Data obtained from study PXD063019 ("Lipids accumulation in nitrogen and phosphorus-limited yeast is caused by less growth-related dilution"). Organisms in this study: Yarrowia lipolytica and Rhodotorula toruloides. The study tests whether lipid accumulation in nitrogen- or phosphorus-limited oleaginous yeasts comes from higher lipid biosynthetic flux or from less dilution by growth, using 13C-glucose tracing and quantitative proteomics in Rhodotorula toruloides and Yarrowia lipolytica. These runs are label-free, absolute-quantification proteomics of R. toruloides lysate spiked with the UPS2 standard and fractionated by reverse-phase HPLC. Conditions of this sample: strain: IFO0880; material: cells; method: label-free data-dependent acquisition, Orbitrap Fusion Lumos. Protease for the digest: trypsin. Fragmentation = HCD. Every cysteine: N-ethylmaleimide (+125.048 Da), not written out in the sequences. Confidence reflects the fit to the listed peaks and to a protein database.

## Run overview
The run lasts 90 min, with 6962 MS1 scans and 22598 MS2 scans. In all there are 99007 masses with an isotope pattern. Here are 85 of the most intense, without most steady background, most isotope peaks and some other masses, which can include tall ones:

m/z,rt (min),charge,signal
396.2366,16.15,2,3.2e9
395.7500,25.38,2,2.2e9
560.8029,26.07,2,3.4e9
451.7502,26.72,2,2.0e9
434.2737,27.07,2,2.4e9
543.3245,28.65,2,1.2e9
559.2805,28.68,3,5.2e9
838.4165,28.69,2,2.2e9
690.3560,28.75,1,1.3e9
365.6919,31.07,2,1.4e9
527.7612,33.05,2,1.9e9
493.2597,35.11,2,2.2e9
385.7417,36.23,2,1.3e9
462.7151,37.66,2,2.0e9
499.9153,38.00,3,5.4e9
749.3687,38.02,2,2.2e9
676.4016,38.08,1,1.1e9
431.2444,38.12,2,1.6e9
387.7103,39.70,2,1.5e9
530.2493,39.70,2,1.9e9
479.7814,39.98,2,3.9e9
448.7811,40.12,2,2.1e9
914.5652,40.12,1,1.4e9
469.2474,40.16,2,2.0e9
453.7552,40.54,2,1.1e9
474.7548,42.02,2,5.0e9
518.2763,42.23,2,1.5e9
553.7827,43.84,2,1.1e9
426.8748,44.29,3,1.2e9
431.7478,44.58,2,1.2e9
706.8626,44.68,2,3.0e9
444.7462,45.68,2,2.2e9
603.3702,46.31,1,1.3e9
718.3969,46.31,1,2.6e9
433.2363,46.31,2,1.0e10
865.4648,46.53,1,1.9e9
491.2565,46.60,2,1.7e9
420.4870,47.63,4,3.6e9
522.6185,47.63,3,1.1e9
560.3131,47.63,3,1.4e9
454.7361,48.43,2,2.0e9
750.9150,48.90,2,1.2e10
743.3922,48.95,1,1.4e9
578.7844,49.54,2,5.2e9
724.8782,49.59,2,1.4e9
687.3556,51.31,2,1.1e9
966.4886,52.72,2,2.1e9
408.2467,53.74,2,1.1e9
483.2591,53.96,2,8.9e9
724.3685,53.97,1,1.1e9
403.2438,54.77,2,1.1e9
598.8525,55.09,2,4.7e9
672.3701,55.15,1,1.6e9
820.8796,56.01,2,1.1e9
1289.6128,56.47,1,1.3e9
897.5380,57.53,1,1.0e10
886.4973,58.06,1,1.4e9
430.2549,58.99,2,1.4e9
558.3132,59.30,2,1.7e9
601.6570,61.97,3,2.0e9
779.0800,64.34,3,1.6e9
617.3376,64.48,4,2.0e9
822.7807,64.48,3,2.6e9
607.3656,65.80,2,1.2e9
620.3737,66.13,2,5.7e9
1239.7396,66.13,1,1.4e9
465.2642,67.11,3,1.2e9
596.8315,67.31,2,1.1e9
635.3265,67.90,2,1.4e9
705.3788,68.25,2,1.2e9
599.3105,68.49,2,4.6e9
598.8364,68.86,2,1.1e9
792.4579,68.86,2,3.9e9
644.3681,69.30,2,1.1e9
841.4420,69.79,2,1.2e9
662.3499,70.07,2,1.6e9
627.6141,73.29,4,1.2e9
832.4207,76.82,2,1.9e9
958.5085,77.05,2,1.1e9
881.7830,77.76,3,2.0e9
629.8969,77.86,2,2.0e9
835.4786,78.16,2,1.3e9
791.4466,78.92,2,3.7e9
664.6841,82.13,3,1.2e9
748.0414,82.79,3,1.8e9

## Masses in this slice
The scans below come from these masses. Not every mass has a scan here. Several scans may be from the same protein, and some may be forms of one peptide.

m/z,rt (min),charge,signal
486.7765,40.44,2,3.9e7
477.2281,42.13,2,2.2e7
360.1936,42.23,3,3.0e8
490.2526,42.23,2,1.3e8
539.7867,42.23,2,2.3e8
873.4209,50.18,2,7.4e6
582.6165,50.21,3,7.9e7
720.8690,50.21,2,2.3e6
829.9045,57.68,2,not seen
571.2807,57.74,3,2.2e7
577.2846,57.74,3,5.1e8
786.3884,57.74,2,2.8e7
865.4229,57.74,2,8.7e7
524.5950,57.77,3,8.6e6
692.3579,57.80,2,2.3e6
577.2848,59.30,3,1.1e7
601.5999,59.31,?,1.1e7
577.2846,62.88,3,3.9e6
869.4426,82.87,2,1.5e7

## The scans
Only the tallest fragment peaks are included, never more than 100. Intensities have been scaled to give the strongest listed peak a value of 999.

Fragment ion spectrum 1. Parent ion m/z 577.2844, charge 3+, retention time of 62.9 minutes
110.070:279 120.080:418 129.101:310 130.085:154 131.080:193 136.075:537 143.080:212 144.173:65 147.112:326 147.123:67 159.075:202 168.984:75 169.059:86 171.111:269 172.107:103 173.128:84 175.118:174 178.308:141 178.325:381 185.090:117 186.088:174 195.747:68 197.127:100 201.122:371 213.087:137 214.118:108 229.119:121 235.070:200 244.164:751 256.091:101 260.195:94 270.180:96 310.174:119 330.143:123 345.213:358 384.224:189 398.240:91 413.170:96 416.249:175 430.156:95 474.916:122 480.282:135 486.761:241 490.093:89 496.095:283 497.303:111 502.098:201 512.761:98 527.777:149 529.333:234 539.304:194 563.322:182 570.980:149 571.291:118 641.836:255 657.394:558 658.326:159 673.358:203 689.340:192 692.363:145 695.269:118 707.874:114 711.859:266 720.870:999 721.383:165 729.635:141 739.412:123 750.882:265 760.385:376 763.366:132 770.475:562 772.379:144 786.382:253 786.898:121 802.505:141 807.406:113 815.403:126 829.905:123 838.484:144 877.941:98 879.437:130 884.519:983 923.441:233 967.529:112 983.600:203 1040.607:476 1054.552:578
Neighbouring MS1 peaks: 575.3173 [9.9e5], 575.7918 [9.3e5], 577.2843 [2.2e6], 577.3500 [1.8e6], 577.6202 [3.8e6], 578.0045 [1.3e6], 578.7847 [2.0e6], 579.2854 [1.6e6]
Explained peaks:
147.112 y1+
260.195 y2+
244.164 y4++
739.412 y6+
838.484 y7+
967.529 y8+
1054.552 y9+
527.777 y9++
641.836 y11++
692.363 y12++
720.870 y13++
786.382 y14++
829.905 y15++
159.075 b2+
129.101 y1-H2O+
130.085 y1-NH3+
711.859 y13-H2O++
131.080 a2+
571.291 parent-H2O+++
110.070 imm. H
Candidate: ASMGTDISEVDHLNIK
Confidence in the match: 0.99
Protein: Nucleolar protein 56 (RHTO0S_05e08856g, A0A061ATF1)

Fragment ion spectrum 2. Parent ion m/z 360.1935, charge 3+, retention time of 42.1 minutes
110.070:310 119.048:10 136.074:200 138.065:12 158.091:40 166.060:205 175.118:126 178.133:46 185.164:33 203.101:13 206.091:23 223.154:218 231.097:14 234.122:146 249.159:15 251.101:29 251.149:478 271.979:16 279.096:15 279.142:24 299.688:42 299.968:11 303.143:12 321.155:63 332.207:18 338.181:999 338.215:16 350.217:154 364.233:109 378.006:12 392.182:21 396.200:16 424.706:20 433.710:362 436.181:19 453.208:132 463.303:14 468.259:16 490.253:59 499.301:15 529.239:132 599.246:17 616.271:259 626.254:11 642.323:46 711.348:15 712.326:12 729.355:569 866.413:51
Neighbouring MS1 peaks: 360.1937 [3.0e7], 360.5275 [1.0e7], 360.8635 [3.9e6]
Explained peaks:
175.118 y1+
338.181 y2+
453.208 y3+
616.271 y4+
729.355 y5+
866.413 y6+
433.710 y6++
490.253 y7++
350.217 b3+
463.303 b4+
158.091 y1-NH3+
321.155 y2-NH3+
436.181 y3-NH3+
599.246 y4-NH3+
711.348 y5-H2O+
712.326 y5-NH3+
424.706 y6-H2O++
332.207 b3-H2O+
185.164 a2+
223.154 internal-IH-CO
251.101 internal-YD-CO
251.149 internal-IH
279.096 internal-YD
364.233 internal-IHL
392.182 internal-LYD
529.239 internal-HLYD
110.070 imm. H
136.074 imm. Y
Candidate: VIHLYDYR
Confidence in the match: 0.99
Protein: Nucleolar protein 56 (RHTO0S_05e08856g, A0A061ATF1)

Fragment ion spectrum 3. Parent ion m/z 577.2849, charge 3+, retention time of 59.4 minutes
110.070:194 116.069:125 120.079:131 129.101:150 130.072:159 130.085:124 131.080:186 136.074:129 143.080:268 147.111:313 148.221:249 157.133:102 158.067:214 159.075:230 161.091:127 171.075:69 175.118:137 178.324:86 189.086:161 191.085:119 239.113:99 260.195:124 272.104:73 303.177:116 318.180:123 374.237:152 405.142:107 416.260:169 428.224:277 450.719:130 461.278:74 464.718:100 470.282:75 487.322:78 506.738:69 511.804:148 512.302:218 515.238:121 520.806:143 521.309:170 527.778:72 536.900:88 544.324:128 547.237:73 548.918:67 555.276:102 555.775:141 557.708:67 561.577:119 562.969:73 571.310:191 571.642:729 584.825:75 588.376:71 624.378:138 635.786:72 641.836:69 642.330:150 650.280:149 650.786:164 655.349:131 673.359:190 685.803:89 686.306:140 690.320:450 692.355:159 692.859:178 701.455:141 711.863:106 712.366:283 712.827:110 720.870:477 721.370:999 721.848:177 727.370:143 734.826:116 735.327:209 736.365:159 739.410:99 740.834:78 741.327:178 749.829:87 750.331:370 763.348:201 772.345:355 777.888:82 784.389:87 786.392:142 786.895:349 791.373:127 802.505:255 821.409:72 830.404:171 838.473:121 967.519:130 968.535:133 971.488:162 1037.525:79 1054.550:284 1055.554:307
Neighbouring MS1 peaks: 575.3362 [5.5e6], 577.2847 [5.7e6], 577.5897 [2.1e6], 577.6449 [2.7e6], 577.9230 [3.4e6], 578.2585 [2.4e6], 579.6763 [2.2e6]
Same precursor as scan 1, but 3 min earlier. Recurring here: scan 1's y7+, y8+, y9+, y9++, y11++, y12++, y13++ and y14++.
Explained peaks:
147.111 y1+
260.195 y2+
374.237 y3+
487.322 y4+
624.378 y5+
739.410 y6+
838.473 y7+
967.519 y8+
1054.550 y9+
527.778 y9++
641.836 y11++
692.355 y12++
720.870 y13++
786.392 y14++
159.075 b2+
129.101 y1-H2O+
130.085 y1-NH3+
1037.525 y9-NH3+
711.863 y13-H2O++
712.366 y13-NH3++
777.888 y14-NH3++
272.104 b3-H2O+
131.080 a2+
405.142 internal-MGTD
110.070 imm. H
692.859 y12++ 13C
1055.554 y9+ 13C
Candidate: ASMGTDISEVDHLNIK
Confidence in the match: 0.99
Protein: Nucleolar protein 56 (RHTO0S_05e08856g, A0A061ATF1)

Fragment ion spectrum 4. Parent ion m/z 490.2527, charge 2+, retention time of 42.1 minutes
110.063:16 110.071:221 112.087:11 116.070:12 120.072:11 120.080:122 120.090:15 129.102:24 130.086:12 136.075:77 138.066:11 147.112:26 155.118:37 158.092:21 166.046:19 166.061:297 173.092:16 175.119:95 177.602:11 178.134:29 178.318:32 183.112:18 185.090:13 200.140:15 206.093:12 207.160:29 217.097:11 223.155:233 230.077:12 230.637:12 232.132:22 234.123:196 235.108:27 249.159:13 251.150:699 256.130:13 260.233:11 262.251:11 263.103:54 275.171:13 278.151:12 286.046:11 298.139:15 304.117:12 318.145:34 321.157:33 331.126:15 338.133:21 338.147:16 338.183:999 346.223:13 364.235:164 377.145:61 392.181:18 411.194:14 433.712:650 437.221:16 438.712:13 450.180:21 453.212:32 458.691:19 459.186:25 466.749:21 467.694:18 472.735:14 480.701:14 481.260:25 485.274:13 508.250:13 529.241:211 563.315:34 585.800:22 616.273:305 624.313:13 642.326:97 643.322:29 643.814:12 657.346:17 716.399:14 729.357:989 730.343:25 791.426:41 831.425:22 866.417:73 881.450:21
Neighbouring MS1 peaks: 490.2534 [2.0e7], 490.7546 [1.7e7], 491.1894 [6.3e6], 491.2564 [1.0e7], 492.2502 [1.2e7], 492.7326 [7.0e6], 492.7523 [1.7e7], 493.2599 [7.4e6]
Relative to scan 2, this peptide measures about 99.07 Da lighter. The two peak together, so the shorter may have broken off the longer in the ion source. Recurring here: scan 2's y1+, y2+, y3+, y4+, y5+, y6+ and y6++. Shifted by that mass: that scan's b3+ to 251.150 (b2+ here), b4+ to 364.235 (b3+ here).
Explained peaks:
175.119 y1+
338.183 y2+
453.212 y3+
616.273 y4+
729.357 y5+
866.417 y6+
433.712 y6++
251.150 b2+
364.235 b3+
642.326 b5+
158.092 y1-NH3+
321.157 y2-NH3+
346.223 b3-H2O+
624.313 b5-H2O+
223.155 a2+
392.181 internal-LYD
529.241 internal-HLYD
110.071 imm. H
112.087 imm. R-NH3
136.075 imm. Y
Candidate: IHLYDYR
Confidence in the match: 0.99
Protein: Nucleolar protein 56 (RHTO0S_05e08856g, A0A061ATF1)

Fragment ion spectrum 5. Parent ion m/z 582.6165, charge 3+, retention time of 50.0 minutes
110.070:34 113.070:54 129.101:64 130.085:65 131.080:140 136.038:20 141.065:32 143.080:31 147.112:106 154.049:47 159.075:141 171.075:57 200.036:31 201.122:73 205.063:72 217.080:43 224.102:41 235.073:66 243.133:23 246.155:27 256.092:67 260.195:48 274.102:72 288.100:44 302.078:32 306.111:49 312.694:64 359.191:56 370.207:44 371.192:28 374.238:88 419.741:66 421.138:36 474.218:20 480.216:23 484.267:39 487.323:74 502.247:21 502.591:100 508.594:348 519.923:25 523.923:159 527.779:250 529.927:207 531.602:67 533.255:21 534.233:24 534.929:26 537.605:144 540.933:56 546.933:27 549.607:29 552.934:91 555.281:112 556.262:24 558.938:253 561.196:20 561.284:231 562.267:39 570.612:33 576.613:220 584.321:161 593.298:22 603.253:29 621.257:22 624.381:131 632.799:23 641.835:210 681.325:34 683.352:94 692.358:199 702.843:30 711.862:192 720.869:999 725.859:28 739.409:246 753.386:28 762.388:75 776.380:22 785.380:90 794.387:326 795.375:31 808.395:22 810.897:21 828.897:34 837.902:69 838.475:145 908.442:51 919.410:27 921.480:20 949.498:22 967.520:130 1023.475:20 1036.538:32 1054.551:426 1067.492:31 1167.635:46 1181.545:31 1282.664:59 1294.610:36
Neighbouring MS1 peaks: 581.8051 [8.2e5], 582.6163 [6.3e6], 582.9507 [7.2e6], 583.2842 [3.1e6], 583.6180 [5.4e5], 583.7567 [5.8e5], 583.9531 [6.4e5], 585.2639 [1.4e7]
Relative to scan 3, this peptide measures about 15.99 Da heavier. Shared peaks include scan 3's y6+, y7+, y8+, y9+, y9++, y11++, y12++ and y13++. Moved by the same mass, divided by the ion's charge: that scan's y14++ to 794.387.
Explained peaks:
147.112 y1+
260.195 y2+
374.238 y3+
487.323 y4+
624.381 y5+
312.694 y5++
739.409 y6+
370.207 y6++
838.475 y7+
419.741 y7++
967.520 y8+
484.267 y8++
1054.551 y9+
527.779 y9++
1167.635 y10+
584.321 y10++
1282.664 y11+
641.835 y11++
692.358 y12++
720.869 y13++
794.387 y14++
529.927 y14+++
837.902 y15++
558.938 y15+++
159.075 b2+
306.111 b3+
129.101 y1-H2O+
130.085 y1-NH3+
1036.538 y9-H2O+
683.352 y12-H2O++
711.862 y13-H2O++
762.388 y14-CH4SO++
785.380 y14-H2O++
828.897 y15-H2O++
141.065 b2-H2O+
288.100 b3-H2O+
561.196 b6-H2O+
621.257 b12-H2O++
131.080 a2+
561.284 parent-CH4SO+++
576.613 parent-H2O+++
201.122 internal-IS
205.063 internal-M[+15.9949]G
217.080 internal-TD
235.073 internal-SM[+15.9949]
256.092 internal-GTD-H2O
274.102 internal-GTD
421.138 internal-M[+15.9949]GTD
480.216 internal-DHLN
110.070 imm. H
Candidate: ASM[+15.9949]GTDISEVDHLNIK
Confidence in the match: 0.99
Protein: Nucleolar protein 56 (RHTO0S_05e08856g, A0A061ATF1)

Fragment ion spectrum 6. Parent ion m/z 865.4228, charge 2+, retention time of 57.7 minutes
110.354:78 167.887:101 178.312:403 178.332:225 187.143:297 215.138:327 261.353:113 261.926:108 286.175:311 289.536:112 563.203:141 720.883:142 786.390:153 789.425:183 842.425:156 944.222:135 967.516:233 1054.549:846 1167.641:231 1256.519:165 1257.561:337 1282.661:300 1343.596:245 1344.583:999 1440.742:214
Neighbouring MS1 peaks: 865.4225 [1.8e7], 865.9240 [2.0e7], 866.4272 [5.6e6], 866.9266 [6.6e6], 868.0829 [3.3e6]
Same neutral mass as scan 1, at another charge, but 5 min earlier. The peaks in common include that scan's y8+, y9+, y13++ and y14++.
Explained peaks:
967.516 y8+
1054.549 y9+
1167.641 y10+
1282.661 y11+
1440.742 y13+
720.883 y13++
786.390 y14++
563.203 b6+
Candidate: ASMGTDISEVDHLNIK
Confidence in the match: 0.90
Protein: Nucleolar protein 56 (RHTO0S_05e08856g, A0A061ATF1)

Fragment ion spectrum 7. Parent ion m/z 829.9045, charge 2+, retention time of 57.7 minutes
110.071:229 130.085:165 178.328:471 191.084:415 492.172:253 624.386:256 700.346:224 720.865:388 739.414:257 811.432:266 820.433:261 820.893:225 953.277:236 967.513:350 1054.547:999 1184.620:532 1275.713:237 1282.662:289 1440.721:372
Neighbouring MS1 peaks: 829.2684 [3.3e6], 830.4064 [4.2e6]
Against scan 6, the neutral mass is about 71.04 Da lighter. The peaks in common include that scan's y8+, y9+, y11+ and y13+. Shifted by that mass: scan 6's b6+ to 492.172 (b5+ here).
Explained peaks:
967.513 y8+
1054.547 y9+
1282.662 y11+
1440.721 y13+
720.865 y13++
492.172 b5+
130.085 y1-NH3+
191.084 a2+
820.893 parent-H2O++
110.071 imm. H
Candidate: SMGTDISEVDHLNIK
Confidence in the match: 0.99
Protein: Nucleolar protein 56 (RHTO0S_05e08856g, A0A061ATF1)

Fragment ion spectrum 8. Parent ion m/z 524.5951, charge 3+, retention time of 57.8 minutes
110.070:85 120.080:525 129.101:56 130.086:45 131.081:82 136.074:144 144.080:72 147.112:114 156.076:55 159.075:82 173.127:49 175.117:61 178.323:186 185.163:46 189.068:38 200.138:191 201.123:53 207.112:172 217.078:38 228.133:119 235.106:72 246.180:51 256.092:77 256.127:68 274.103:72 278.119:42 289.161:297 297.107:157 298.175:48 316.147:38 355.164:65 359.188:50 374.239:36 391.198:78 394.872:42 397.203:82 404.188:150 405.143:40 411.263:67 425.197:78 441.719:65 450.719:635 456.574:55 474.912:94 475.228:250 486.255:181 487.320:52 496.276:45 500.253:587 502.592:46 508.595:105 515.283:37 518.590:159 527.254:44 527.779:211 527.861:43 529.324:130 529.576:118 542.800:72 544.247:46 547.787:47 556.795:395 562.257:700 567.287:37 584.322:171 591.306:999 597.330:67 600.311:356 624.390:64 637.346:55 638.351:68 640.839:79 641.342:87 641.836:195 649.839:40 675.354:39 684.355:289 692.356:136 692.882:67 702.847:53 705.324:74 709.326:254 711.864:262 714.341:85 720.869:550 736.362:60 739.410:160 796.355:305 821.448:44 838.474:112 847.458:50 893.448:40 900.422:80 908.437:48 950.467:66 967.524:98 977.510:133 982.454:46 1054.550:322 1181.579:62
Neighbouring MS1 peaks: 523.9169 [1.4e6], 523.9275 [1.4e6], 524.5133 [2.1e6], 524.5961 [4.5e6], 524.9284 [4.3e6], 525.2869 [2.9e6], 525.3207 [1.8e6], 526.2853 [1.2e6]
Compared with scan 7, this peptide measures about 87.03 Da lighter. The peaks in common include that scan's y8+, y9+ and y13++. Moved by the same mass: that scan's b5+ to 405.143 (b4+ here).
Explained peaks:
147.112 y1+
374.239 y3+
487.320 y4+
624.390 y5+
739.410 y6+
838.474 y7+
967.524 y8+
1054.550 y9+
527.779 y9++
584.322 y10++
641.836 y11++
692.356 y12++
720.869 y13++
189.068 b2+
405.143 b4+
129.101 y1-H2O+
130.086 y1-NH3+
821.448 y7-NH3+
711.864 y13-H2O++
518.590 parent-H2O+++
256.092 internal-GTD-H2O
274.103 internal-GTD
110.070 imm. H
Candidate: MGTDISEVDHLNIK
Confidence in the match: 0.99
Protein: Nucleolar protein 56 (RHTO0S_05e08856g, A0A061ATF1)

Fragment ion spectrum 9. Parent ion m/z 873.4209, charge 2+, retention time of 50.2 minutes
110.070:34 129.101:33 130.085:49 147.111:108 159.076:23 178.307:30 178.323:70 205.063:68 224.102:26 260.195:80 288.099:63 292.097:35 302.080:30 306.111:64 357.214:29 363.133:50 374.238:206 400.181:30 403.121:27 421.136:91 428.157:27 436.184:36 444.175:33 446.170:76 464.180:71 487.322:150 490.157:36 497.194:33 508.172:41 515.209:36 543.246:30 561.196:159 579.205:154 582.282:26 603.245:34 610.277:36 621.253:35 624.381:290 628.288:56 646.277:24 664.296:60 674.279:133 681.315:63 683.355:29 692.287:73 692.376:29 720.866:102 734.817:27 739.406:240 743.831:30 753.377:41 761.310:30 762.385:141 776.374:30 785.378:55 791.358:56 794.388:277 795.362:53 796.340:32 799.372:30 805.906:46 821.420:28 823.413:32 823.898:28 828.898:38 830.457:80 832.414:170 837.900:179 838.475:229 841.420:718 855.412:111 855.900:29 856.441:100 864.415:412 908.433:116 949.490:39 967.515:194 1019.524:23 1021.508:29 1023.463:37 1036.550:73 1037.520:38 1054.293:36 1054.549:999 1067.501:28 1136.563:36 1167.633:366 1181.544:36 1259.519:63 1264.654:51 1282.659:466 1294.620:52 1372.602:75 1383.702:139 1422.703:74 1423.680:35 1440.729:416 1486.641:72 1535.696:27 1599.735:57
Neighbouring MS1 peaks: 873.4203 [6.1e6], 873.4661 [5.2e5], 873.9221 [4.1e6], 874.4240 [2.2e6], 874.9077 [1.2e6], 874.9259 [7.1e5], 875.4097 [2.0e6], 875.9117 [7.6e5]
Same neutral mass as scan 5, in a different charge state and at about the same time. Shared peaks include that scan's y7+, y8+, y9+, y10+, y11+, y13++, y14++ and y15++.
Explained peaks:
147.111 y1+
260.195 y2+
374.238 y3+
487.322 y4+
624.381 y5+
739.406 y6+
838.475 y7+
967.515 y8+
1054.549 y9+
1167.633 y10+
1282.659 y11+
1383.702 y12+
1440.729 y13+
720.866 y13++
794.388 y14++
837.900 y15++
159.076 b2+
306.111 b3+
363.133 b4+
464.180 b5+
579.205 b6+
692.287 b7+
1259.519 b12+
1372.602 b13+
1486.641 b14+
743.831 b14++
1599.735 b15+
129.101 y1-H2O+
130.085 y1-NH3+
357.214 y3-NH3+
1037.520 y9-NH3+
1264.654 y11-H2O+
683.355 y12-H2O++
762.385 y14-CH4SO++
785.378 y14-H2O++
805.906 y15-CH4SO++
828.898 y15-H2O++
288.099 b3-H2O+
400.181 b5-CH4SO+
446.170 b5-H2O+
515.209 b6-CH4SO+
561.196 b6-H2O+
628.288 b7-CH4SO+
674.279 b7-H2O+
761.310 b8-H2O+
621.253 b12-H2O++
734.817 b14-H2O++
791.358 b15-H2O++
436.184 a5+
664.296 a7+
841.420 parent-CH4SO++
864.415 parent-H2O++
205.063 internal-M[+15.9949]G
292.097 internal-SM[+15.9949]G
421.136 internal-M[+15.9949]GTD
110.070 imm. H
Candidate: ASM[+15.9949]GTDISEVDHLNIK
Confidence in the match: 0.99
Protein: Nucleolar protein 56 (RHTO0S_05e08856g, A0A061ATF1)

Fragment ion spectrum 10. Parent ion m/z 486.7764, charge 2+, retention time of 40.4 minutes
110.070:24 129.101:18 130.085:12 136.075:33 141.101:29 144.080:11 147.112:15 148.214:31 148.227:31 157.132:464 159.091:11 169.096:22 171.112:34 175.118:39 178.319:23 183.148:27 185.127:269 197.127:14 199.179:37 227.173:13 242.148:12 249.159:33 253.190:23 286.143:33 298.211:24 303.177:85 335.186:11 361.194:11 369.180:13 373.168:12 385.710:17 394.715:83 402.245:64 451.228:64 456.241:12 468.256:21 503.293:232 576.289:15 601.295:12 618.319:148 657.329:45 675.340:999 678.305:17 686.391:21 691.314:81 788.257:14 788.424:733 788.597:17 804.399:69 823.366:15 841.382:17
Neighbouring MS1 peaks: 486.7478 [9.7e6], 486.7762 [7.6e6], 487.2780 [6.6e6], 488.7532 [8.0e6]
Explained peaks:
175.118 y1+
303.177 y3+
402.245 y4+
503.293 y5+
618.319 y6+
675.340 y7+
788.424 y8+
394.715 y8++
185.127 b2+
298.211 b3+
601.295 y6-NH3+
657.329 y7-H2O+
385.710 y8-H2O++
157.132 a2+
171.112 internal-IG
199.179 internal-LI-CO
227.173 internal-LI
373.168 internal-GDTV
Candidate: ALIGDTVGAR
Confidence in the match: 0.99
Protein: Nucleolar protein 56 (RHTO0S_05e08856g, A0A061ATF1)

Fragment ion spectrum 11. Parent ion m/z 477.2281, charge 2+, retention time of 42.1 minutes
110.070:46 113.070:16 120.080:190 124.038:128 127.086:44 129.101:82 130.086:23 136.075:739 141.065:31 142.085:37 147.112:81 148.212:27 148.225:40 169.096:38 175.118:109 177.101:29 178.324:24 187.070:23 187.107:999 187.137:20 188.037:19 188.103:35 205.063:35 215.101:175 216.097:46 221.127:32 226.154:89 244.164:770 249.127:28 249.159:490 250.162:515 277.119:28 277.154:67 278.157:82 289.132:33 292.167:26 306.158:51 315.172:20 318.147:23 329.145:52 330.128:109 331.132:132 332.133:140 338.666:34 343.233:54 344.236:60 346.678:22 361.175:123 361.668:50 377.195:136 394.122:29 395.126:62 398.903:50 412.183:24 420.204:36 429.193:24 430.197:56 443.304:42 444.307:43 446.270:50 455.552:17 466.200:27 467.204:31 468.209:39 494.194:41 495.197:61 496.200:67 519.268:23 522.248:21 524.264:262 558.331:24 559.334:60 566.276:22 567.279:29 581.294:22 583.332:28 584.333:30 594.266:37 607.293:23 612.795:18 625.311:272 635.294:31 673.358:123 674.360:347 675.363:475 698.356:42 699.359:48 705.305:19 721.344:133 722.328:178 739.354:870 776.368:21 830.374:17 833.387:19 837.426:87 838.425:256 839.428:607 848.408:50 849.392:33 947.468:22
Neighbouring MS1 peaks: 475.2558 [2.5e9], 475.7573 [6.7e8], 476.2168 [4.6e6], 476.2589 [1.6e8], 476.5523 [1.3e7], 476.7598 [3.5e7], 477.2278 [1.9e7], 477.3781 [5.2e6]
Explained peaks:
175.118 y1+
306.158 y2+
377.195 y3+
524.264 y4+
625.311 y5+
739.354 y6+
838.425 y7+
215.101 b2+
329.145 b3+
430.197 b4+
289.132 y2-NH3+
721.344 y6-H2O+
722.328 y6-NH3+
361.175 y6-H2O++
361.668 y6-NH3++
412.183 b4-H2O+
187.107 a2+
120.080 imm. F
Candidate: DVNTFAMR
Confidence in the match: 0.99
Protein: Nucleolar protein 56 (RHTO0S_05e08856g, A0A061ATF1)

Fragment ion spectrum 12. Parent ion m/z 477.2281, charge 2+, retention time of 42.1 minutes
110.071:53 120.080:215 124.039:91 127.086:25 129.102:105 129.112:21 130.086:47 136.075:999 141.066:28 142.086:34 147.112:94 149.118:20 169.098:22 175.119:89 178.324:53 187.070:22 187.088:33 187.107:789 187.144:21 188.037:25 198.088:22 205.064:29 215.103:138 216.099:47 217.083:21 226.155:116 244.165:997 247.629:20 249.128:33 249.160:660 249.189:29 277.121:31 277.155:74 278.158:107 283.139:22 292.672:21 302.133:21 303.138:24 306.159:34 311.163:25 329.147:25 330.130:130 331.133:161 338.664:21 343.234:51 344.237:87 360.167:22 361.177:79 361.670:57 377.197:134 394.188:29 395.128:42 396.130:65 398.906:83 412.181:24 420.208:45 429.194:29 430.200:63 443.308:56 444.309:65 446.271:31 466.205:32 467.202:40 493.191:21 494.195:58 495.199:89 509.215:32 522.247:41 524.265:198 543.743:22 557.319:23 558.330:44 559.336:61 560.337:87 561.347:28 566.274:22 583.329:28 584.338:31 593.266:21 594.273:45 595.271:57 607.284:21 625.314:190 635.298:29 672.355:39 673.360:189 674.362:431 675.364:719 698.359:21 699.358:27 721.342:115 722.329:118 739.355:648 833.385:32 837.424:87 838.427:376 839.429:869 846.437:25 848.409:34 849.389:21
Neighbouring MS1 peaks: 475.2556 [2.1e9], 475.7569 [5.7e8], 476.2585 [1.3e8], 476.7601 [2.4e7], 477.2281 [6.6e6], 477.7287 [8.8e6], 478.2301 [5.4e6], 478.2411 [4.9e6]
Same precursor as scan 11 and at about the same time. Shared peaks include scan 11's b3+, y1+, y2+, y3+, y4+, y5+, y6+ and y7+.
Explained peaks:
175.119 y1+
306.159 y2+
377.197 y3+
524.265 y4+
625.314 y5+
739.355 y6+
838.427 y7+
215.103 b2+
329.147 b3+
360.167 y3-NH3+
721.342 y6-H2O+
722.329 y6-NH3+
361.177 y6-H2O++
361.670 y6-NH3++
412.181 b4-H2O+
187.107 a2+
120.080 imm. F
Candidate: DVNTFAMR
Confidence in the match: 0.99
Protein: Nucleolar protein 56 (RHTO0S_05e08856g, A0A061ATF1)

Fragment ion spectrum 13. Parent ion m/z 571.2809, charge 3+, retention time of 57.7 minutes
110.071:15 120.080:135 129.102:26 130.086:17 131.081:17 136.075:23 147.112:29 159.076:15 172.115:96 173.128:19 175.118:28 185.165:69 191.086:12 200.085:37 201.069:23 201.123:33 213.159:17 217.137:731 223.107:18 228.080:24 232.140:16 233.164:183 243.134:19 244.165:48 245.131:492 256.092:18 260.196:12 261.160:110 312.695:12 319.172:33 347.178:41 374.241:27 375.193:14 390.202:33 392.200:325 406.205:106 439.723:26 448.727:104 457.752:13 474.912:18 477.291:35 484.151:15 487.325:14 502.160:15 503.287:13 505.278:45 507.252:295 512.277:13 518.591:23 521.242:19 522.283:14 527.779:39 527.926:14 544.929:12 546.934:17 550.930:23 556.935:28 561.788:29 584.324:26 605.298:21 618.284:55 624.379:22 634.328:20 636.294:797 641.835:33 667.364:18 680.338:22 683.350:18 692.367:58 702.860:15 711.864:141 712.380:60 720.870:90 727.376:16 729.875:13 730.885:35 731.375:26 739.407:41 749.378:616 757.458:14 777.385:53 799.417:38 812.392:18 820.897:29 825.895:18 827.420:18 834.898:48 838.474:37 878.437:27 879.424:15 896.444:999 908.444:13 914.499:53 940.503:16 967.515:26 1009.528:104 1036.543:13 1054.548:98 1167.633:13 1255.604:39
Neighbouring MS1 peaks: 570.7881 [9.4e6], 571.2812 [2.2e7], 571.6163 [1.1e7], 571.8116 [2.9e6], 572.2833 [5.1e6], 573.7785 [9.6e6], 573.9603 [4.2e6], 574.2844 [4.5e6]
Explained peaks: nothing assigned
Candidate: unassigned

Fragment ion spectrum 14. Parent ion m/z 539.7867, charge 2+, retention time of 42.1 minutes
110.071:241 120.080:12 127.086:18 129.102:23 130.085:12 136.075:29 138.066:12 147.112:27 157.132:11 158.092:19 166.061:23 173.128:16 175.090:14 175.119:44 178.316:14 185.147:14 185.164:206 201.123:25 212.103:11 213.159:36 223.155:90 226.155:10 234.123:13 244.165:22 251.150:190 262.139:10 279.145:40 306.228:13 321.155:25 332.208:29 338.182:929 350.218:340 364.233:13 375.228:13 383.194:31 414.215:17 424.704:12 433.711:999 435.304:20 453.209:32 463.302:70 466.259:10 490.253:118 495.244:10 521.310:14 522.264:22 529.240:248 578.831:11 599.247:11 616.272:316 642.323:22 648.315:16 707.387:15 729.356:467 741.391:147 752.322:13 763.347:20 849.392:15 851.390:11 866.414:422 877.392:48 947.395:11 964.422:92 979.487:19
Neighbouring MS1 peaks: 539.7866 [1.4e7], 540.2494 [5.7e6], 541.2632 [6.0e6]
Same neutral mass as scan 2, at another charge and at about the same time. Shared peaks include that scan's y1+, y2+, y3+, y4+, y5+, y6+, y6++ and y7++.
Explained peaks:
175.119 y1+
338.182 y2+
453.209 y3+
616.272 y4+
729.356 y5+
866.414 y6+
433.711 y6++
490.253 y7++
213.159 b2+
350.218 b3+
463.302 b4+
741.391 b6+
158.092 y1-NH3+
321.155 y2-NH3+
599.247 y4-NH3+
849.392 y6-NH3+
424.704 y6-H2O++
332.208 b3-H2O+
185.164 a2+
435.304 a4+
223.155 internal-IH-CO
251.150 internal-IH
364.233 internal-IHL
414.215 internal-HLY
529.240 internal-HLYD
110.071 imm. H
136.075 imm. Y
Candidate: VIHLYDYR
Confidence in the match: 0.99
Protein: Nucleolar protein 56 (RHTO0S_05e08856g, A0A061ATF1)

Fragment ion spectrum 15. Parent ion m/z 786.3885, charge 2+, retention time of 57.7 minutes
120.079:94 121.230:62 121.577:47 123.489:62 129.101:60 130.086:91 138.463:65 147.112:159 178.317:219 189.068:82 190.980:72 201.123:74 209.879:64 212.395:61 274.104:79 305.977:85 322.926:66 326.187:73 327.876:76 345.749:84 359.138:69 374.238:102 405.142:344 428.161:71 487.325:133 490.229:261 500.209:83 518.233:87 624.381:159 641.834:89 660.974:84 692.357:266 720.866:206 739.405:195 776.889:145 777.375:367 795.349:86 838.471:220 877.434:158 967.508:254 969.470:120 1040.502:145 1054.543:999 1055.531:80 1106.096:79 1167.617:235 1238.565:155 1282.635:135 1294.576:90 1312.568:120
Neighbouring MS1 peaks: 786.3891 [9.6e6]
The same neutral mass as scan 8, in a different charge state and at about the same time. The peaks in common include that scan's y5+, y6+, y7+, y8+, y9+, y11++, y12++ and y13++.
Explained peaks:
147.112 y1+
374.238 y3+
487.325 y4+
624.381 y5+
739.405 y6+
838.471 y7+
967.508 y8+
1054.543 y9+
1167.617 y10+
1282.635 y11+
641.834 y11++
692.357 y12++
720.866 y13++
189.068 b2+
405.142 b4+
518.233 b5+
1312.568 b12+
129.101 y1-H2O+
130.086 y1-NH3+
500.209 b5-H2O+
1294.576 b12-H2O+
490.229 a5+
777.375 parent-H2O++
201.123 internal-IS
274.104 internal-GTD
Candidate: MGTDISEVDHLNIK
Confidence in the match: 0.99
Protein: Nucleolar protein 56 (RHTO0S_05e08856g, A0A061ATF1)

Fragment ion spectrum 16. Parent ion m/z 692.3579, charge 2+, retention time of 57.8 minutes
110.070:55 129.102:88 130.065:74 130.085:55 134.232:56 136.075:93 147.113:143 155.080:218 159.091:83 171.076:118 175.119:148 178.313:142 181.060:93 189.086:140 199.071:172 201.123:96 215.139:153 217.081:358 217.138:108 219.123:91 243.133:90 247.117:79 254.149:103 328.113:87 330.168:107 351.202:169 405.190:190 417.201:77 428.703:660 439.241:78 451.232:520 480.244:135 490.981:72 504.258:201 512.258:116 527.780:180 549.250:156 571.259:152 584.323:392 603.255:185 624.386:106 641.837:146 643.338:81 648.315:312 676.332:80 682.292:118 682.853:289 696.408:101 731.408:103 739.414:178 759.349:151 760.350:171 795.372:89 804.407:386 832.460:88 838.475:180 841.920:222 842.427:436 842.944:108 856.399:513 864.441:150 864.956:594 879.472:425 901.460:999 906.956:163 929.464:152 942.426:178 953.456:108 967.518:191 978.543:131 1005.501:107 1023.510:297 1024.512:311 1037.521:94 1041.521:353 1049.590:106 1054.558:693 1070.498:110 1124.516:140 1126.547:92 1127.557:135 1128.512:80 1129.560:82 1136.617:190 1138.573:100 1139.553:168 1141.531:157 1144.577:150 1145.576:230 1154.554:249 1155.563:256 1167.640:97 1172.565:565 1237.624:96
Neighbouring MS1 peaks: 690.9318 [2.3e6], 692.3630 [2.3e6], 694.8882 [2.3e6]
Relative to scan 15, the neutral mass is about 188.06 Da lighter. The peaks in common include that scan's y1+, y5+, y6+, y7+, y8+, y9+, y10+ and y11++. Moved by the same mass: scan 15's b4+ to 217.081 (b2+ here), b5+ to 330.168 (b3+ here), b12+ to 1124.516 (b10+ here).
Explained peaks:
147.113 y1+
624.386 y5+
739.414 y6+
838.475 y7+
967.518 y8+
1054.558 y9+
527.780 y9++
1167.640 y10+
584.323 y10++
641.837 y11++
217.081 b2+
330.168 b3+
417.201 b4+
760.350 b7+
1124.516 b10+
1237.624 b11+
129.102 y1-H2O+
130.085 y1-NH3+
1037.521 y9-NH3+
199.071 b2-H2O+
189.086 a2+
110.070 imm. H
Candidate: TDISEVDHLNIK
Confidence in the match: 0.99
Protein: Nucleolar protein 56 (RHTO0S_05e08856g, A0A061ATF1)

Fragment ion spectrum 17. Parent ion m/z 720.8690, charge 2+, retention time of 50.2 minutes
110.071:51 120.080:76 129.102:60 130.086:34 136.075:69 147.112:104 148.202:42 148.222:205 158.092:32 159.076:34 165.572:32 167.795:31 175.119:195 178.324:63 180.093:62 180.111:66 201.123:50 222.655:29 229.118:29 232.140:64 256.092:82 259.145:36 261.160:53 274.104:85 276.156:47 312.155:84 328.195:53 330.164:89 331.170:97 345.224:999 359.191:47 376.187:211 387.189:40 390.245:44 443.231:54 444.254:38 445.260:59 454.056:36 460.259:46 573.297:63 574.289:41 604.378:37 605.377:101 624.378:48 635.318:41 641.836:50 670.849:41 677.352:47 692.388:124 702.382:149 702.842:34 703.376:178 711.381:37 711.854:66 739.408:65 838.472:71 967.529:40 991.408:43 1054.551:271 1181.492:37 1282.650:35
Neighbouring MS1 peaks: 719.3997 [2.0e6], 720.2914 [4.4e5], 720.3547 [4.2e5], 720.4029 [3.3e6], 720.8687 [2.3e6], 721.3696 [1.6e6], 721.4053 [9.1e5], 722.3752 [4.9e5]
Compared with scan 16, the neutral mass is about 57.02 Da heavier. The peaks in common include that scan's y1+, y5+, y6+, y7+, y8+, y9+ and y11++. Shifted by that mass: that scan's b2+ to 274.104 (b3+ here), b3+ to 387.189 (b4+ here).
Explained peaks:
147.112 y1+
624.378 y5+
739.408 y6+
838.472 y7+
967.529 y8+
1054.551 y9+
1282.650 y11+
641.836 y11++
159.076 b2+
274.104 b3+
387.189 b4+
129.102 y1-H2O+
130.086 y1-NH3+
256.092 b3-H2O+
359.191 a4+
711.854 parent-H2O++
312.155 internal-TDI-H2O
330.164 internal-TDI
110.071 imm. H
Candidate: GTDISEVDHLNIK
Confidence in the match: 0.99
Protein: Nucleolar protein 56 (RHTO0S_05e08856g, A0A061ATF1)

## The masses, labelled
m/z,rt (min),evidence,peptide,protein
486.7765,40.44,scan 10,ALIGDTVGAR,Nucleolar protein 56 (A0A061ATF1)
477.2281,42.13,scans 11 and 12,DVNTFAMR,Nucleolar protein 56 (A0A061ATF1)
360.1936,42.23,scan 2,VIHLYDYR,Nucleolar protein 56 (A0A061ATF1)
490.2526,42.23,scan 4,IHLYDYR,Nucleolar protein 56 (A0A061ATF1)
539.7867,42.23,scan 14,VIHLYDYR,Nucleolar protein 56 (A0A061ATF1)
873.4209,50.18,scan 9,ASM[+15.9949]GTDISEVDHLNIK,Nucleolar protein 56 (A0A061ATF1)
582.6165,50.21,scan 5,ASM[+15.9949]GTDISEVDHLNIK,Nucleolar protein 56 (A0A061ATF1)
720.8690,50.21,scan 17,GTDISEVDHLNIK,Nucleolar protein 56 (A0A061ATF1)
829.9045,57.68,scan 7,SMGTDISEVDHLNIK,Nucleolar protein 56 (A0A061ATF1)
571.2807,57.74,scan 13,unlabelled,-
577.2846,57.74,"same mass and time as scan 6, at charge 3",ASMGTDISEVDHLNIK,Nucleolar protein 56 (A0A061ATF1)
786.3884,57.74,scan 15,MGTDISEVDHLNIK,Nucleolar protein 56 (A0A061ATF1)
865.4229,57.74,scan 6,ASMGTDISEVDHLNIK,Nucleolar protein 56 (A0A061ATF1)
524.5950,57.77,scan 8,MGTDISEVDHLNIK,Nucleolar protein 56 (A0A061ATF1)
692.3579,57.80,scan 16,TDISEVDHLNIK,Nucleolar protein 56 (A0A061ATF1)
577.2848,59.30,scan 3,ASMGTDISEVDHLNIK,Nucleolar protein 56 (A0A061ATF1)
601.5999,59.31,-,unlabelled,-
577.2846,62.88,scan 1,ASMGTDISEVDHLNIK,Nucleolar protein 56 (A0A061ATF1)
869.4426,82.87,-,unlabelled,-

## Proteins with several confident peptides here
- Scans 1, 2, 3, 4, 5, 6, 7, 8, 9, 10, 11, 12, 14, 15, 16 and 17: 9 peptides of Nucleolar protein 56 (RHTO0S_05e08856g, A0A061ATF1). These scans cover residues 179-186, 249-264, 270-277 and 297-306 of its 510 residues.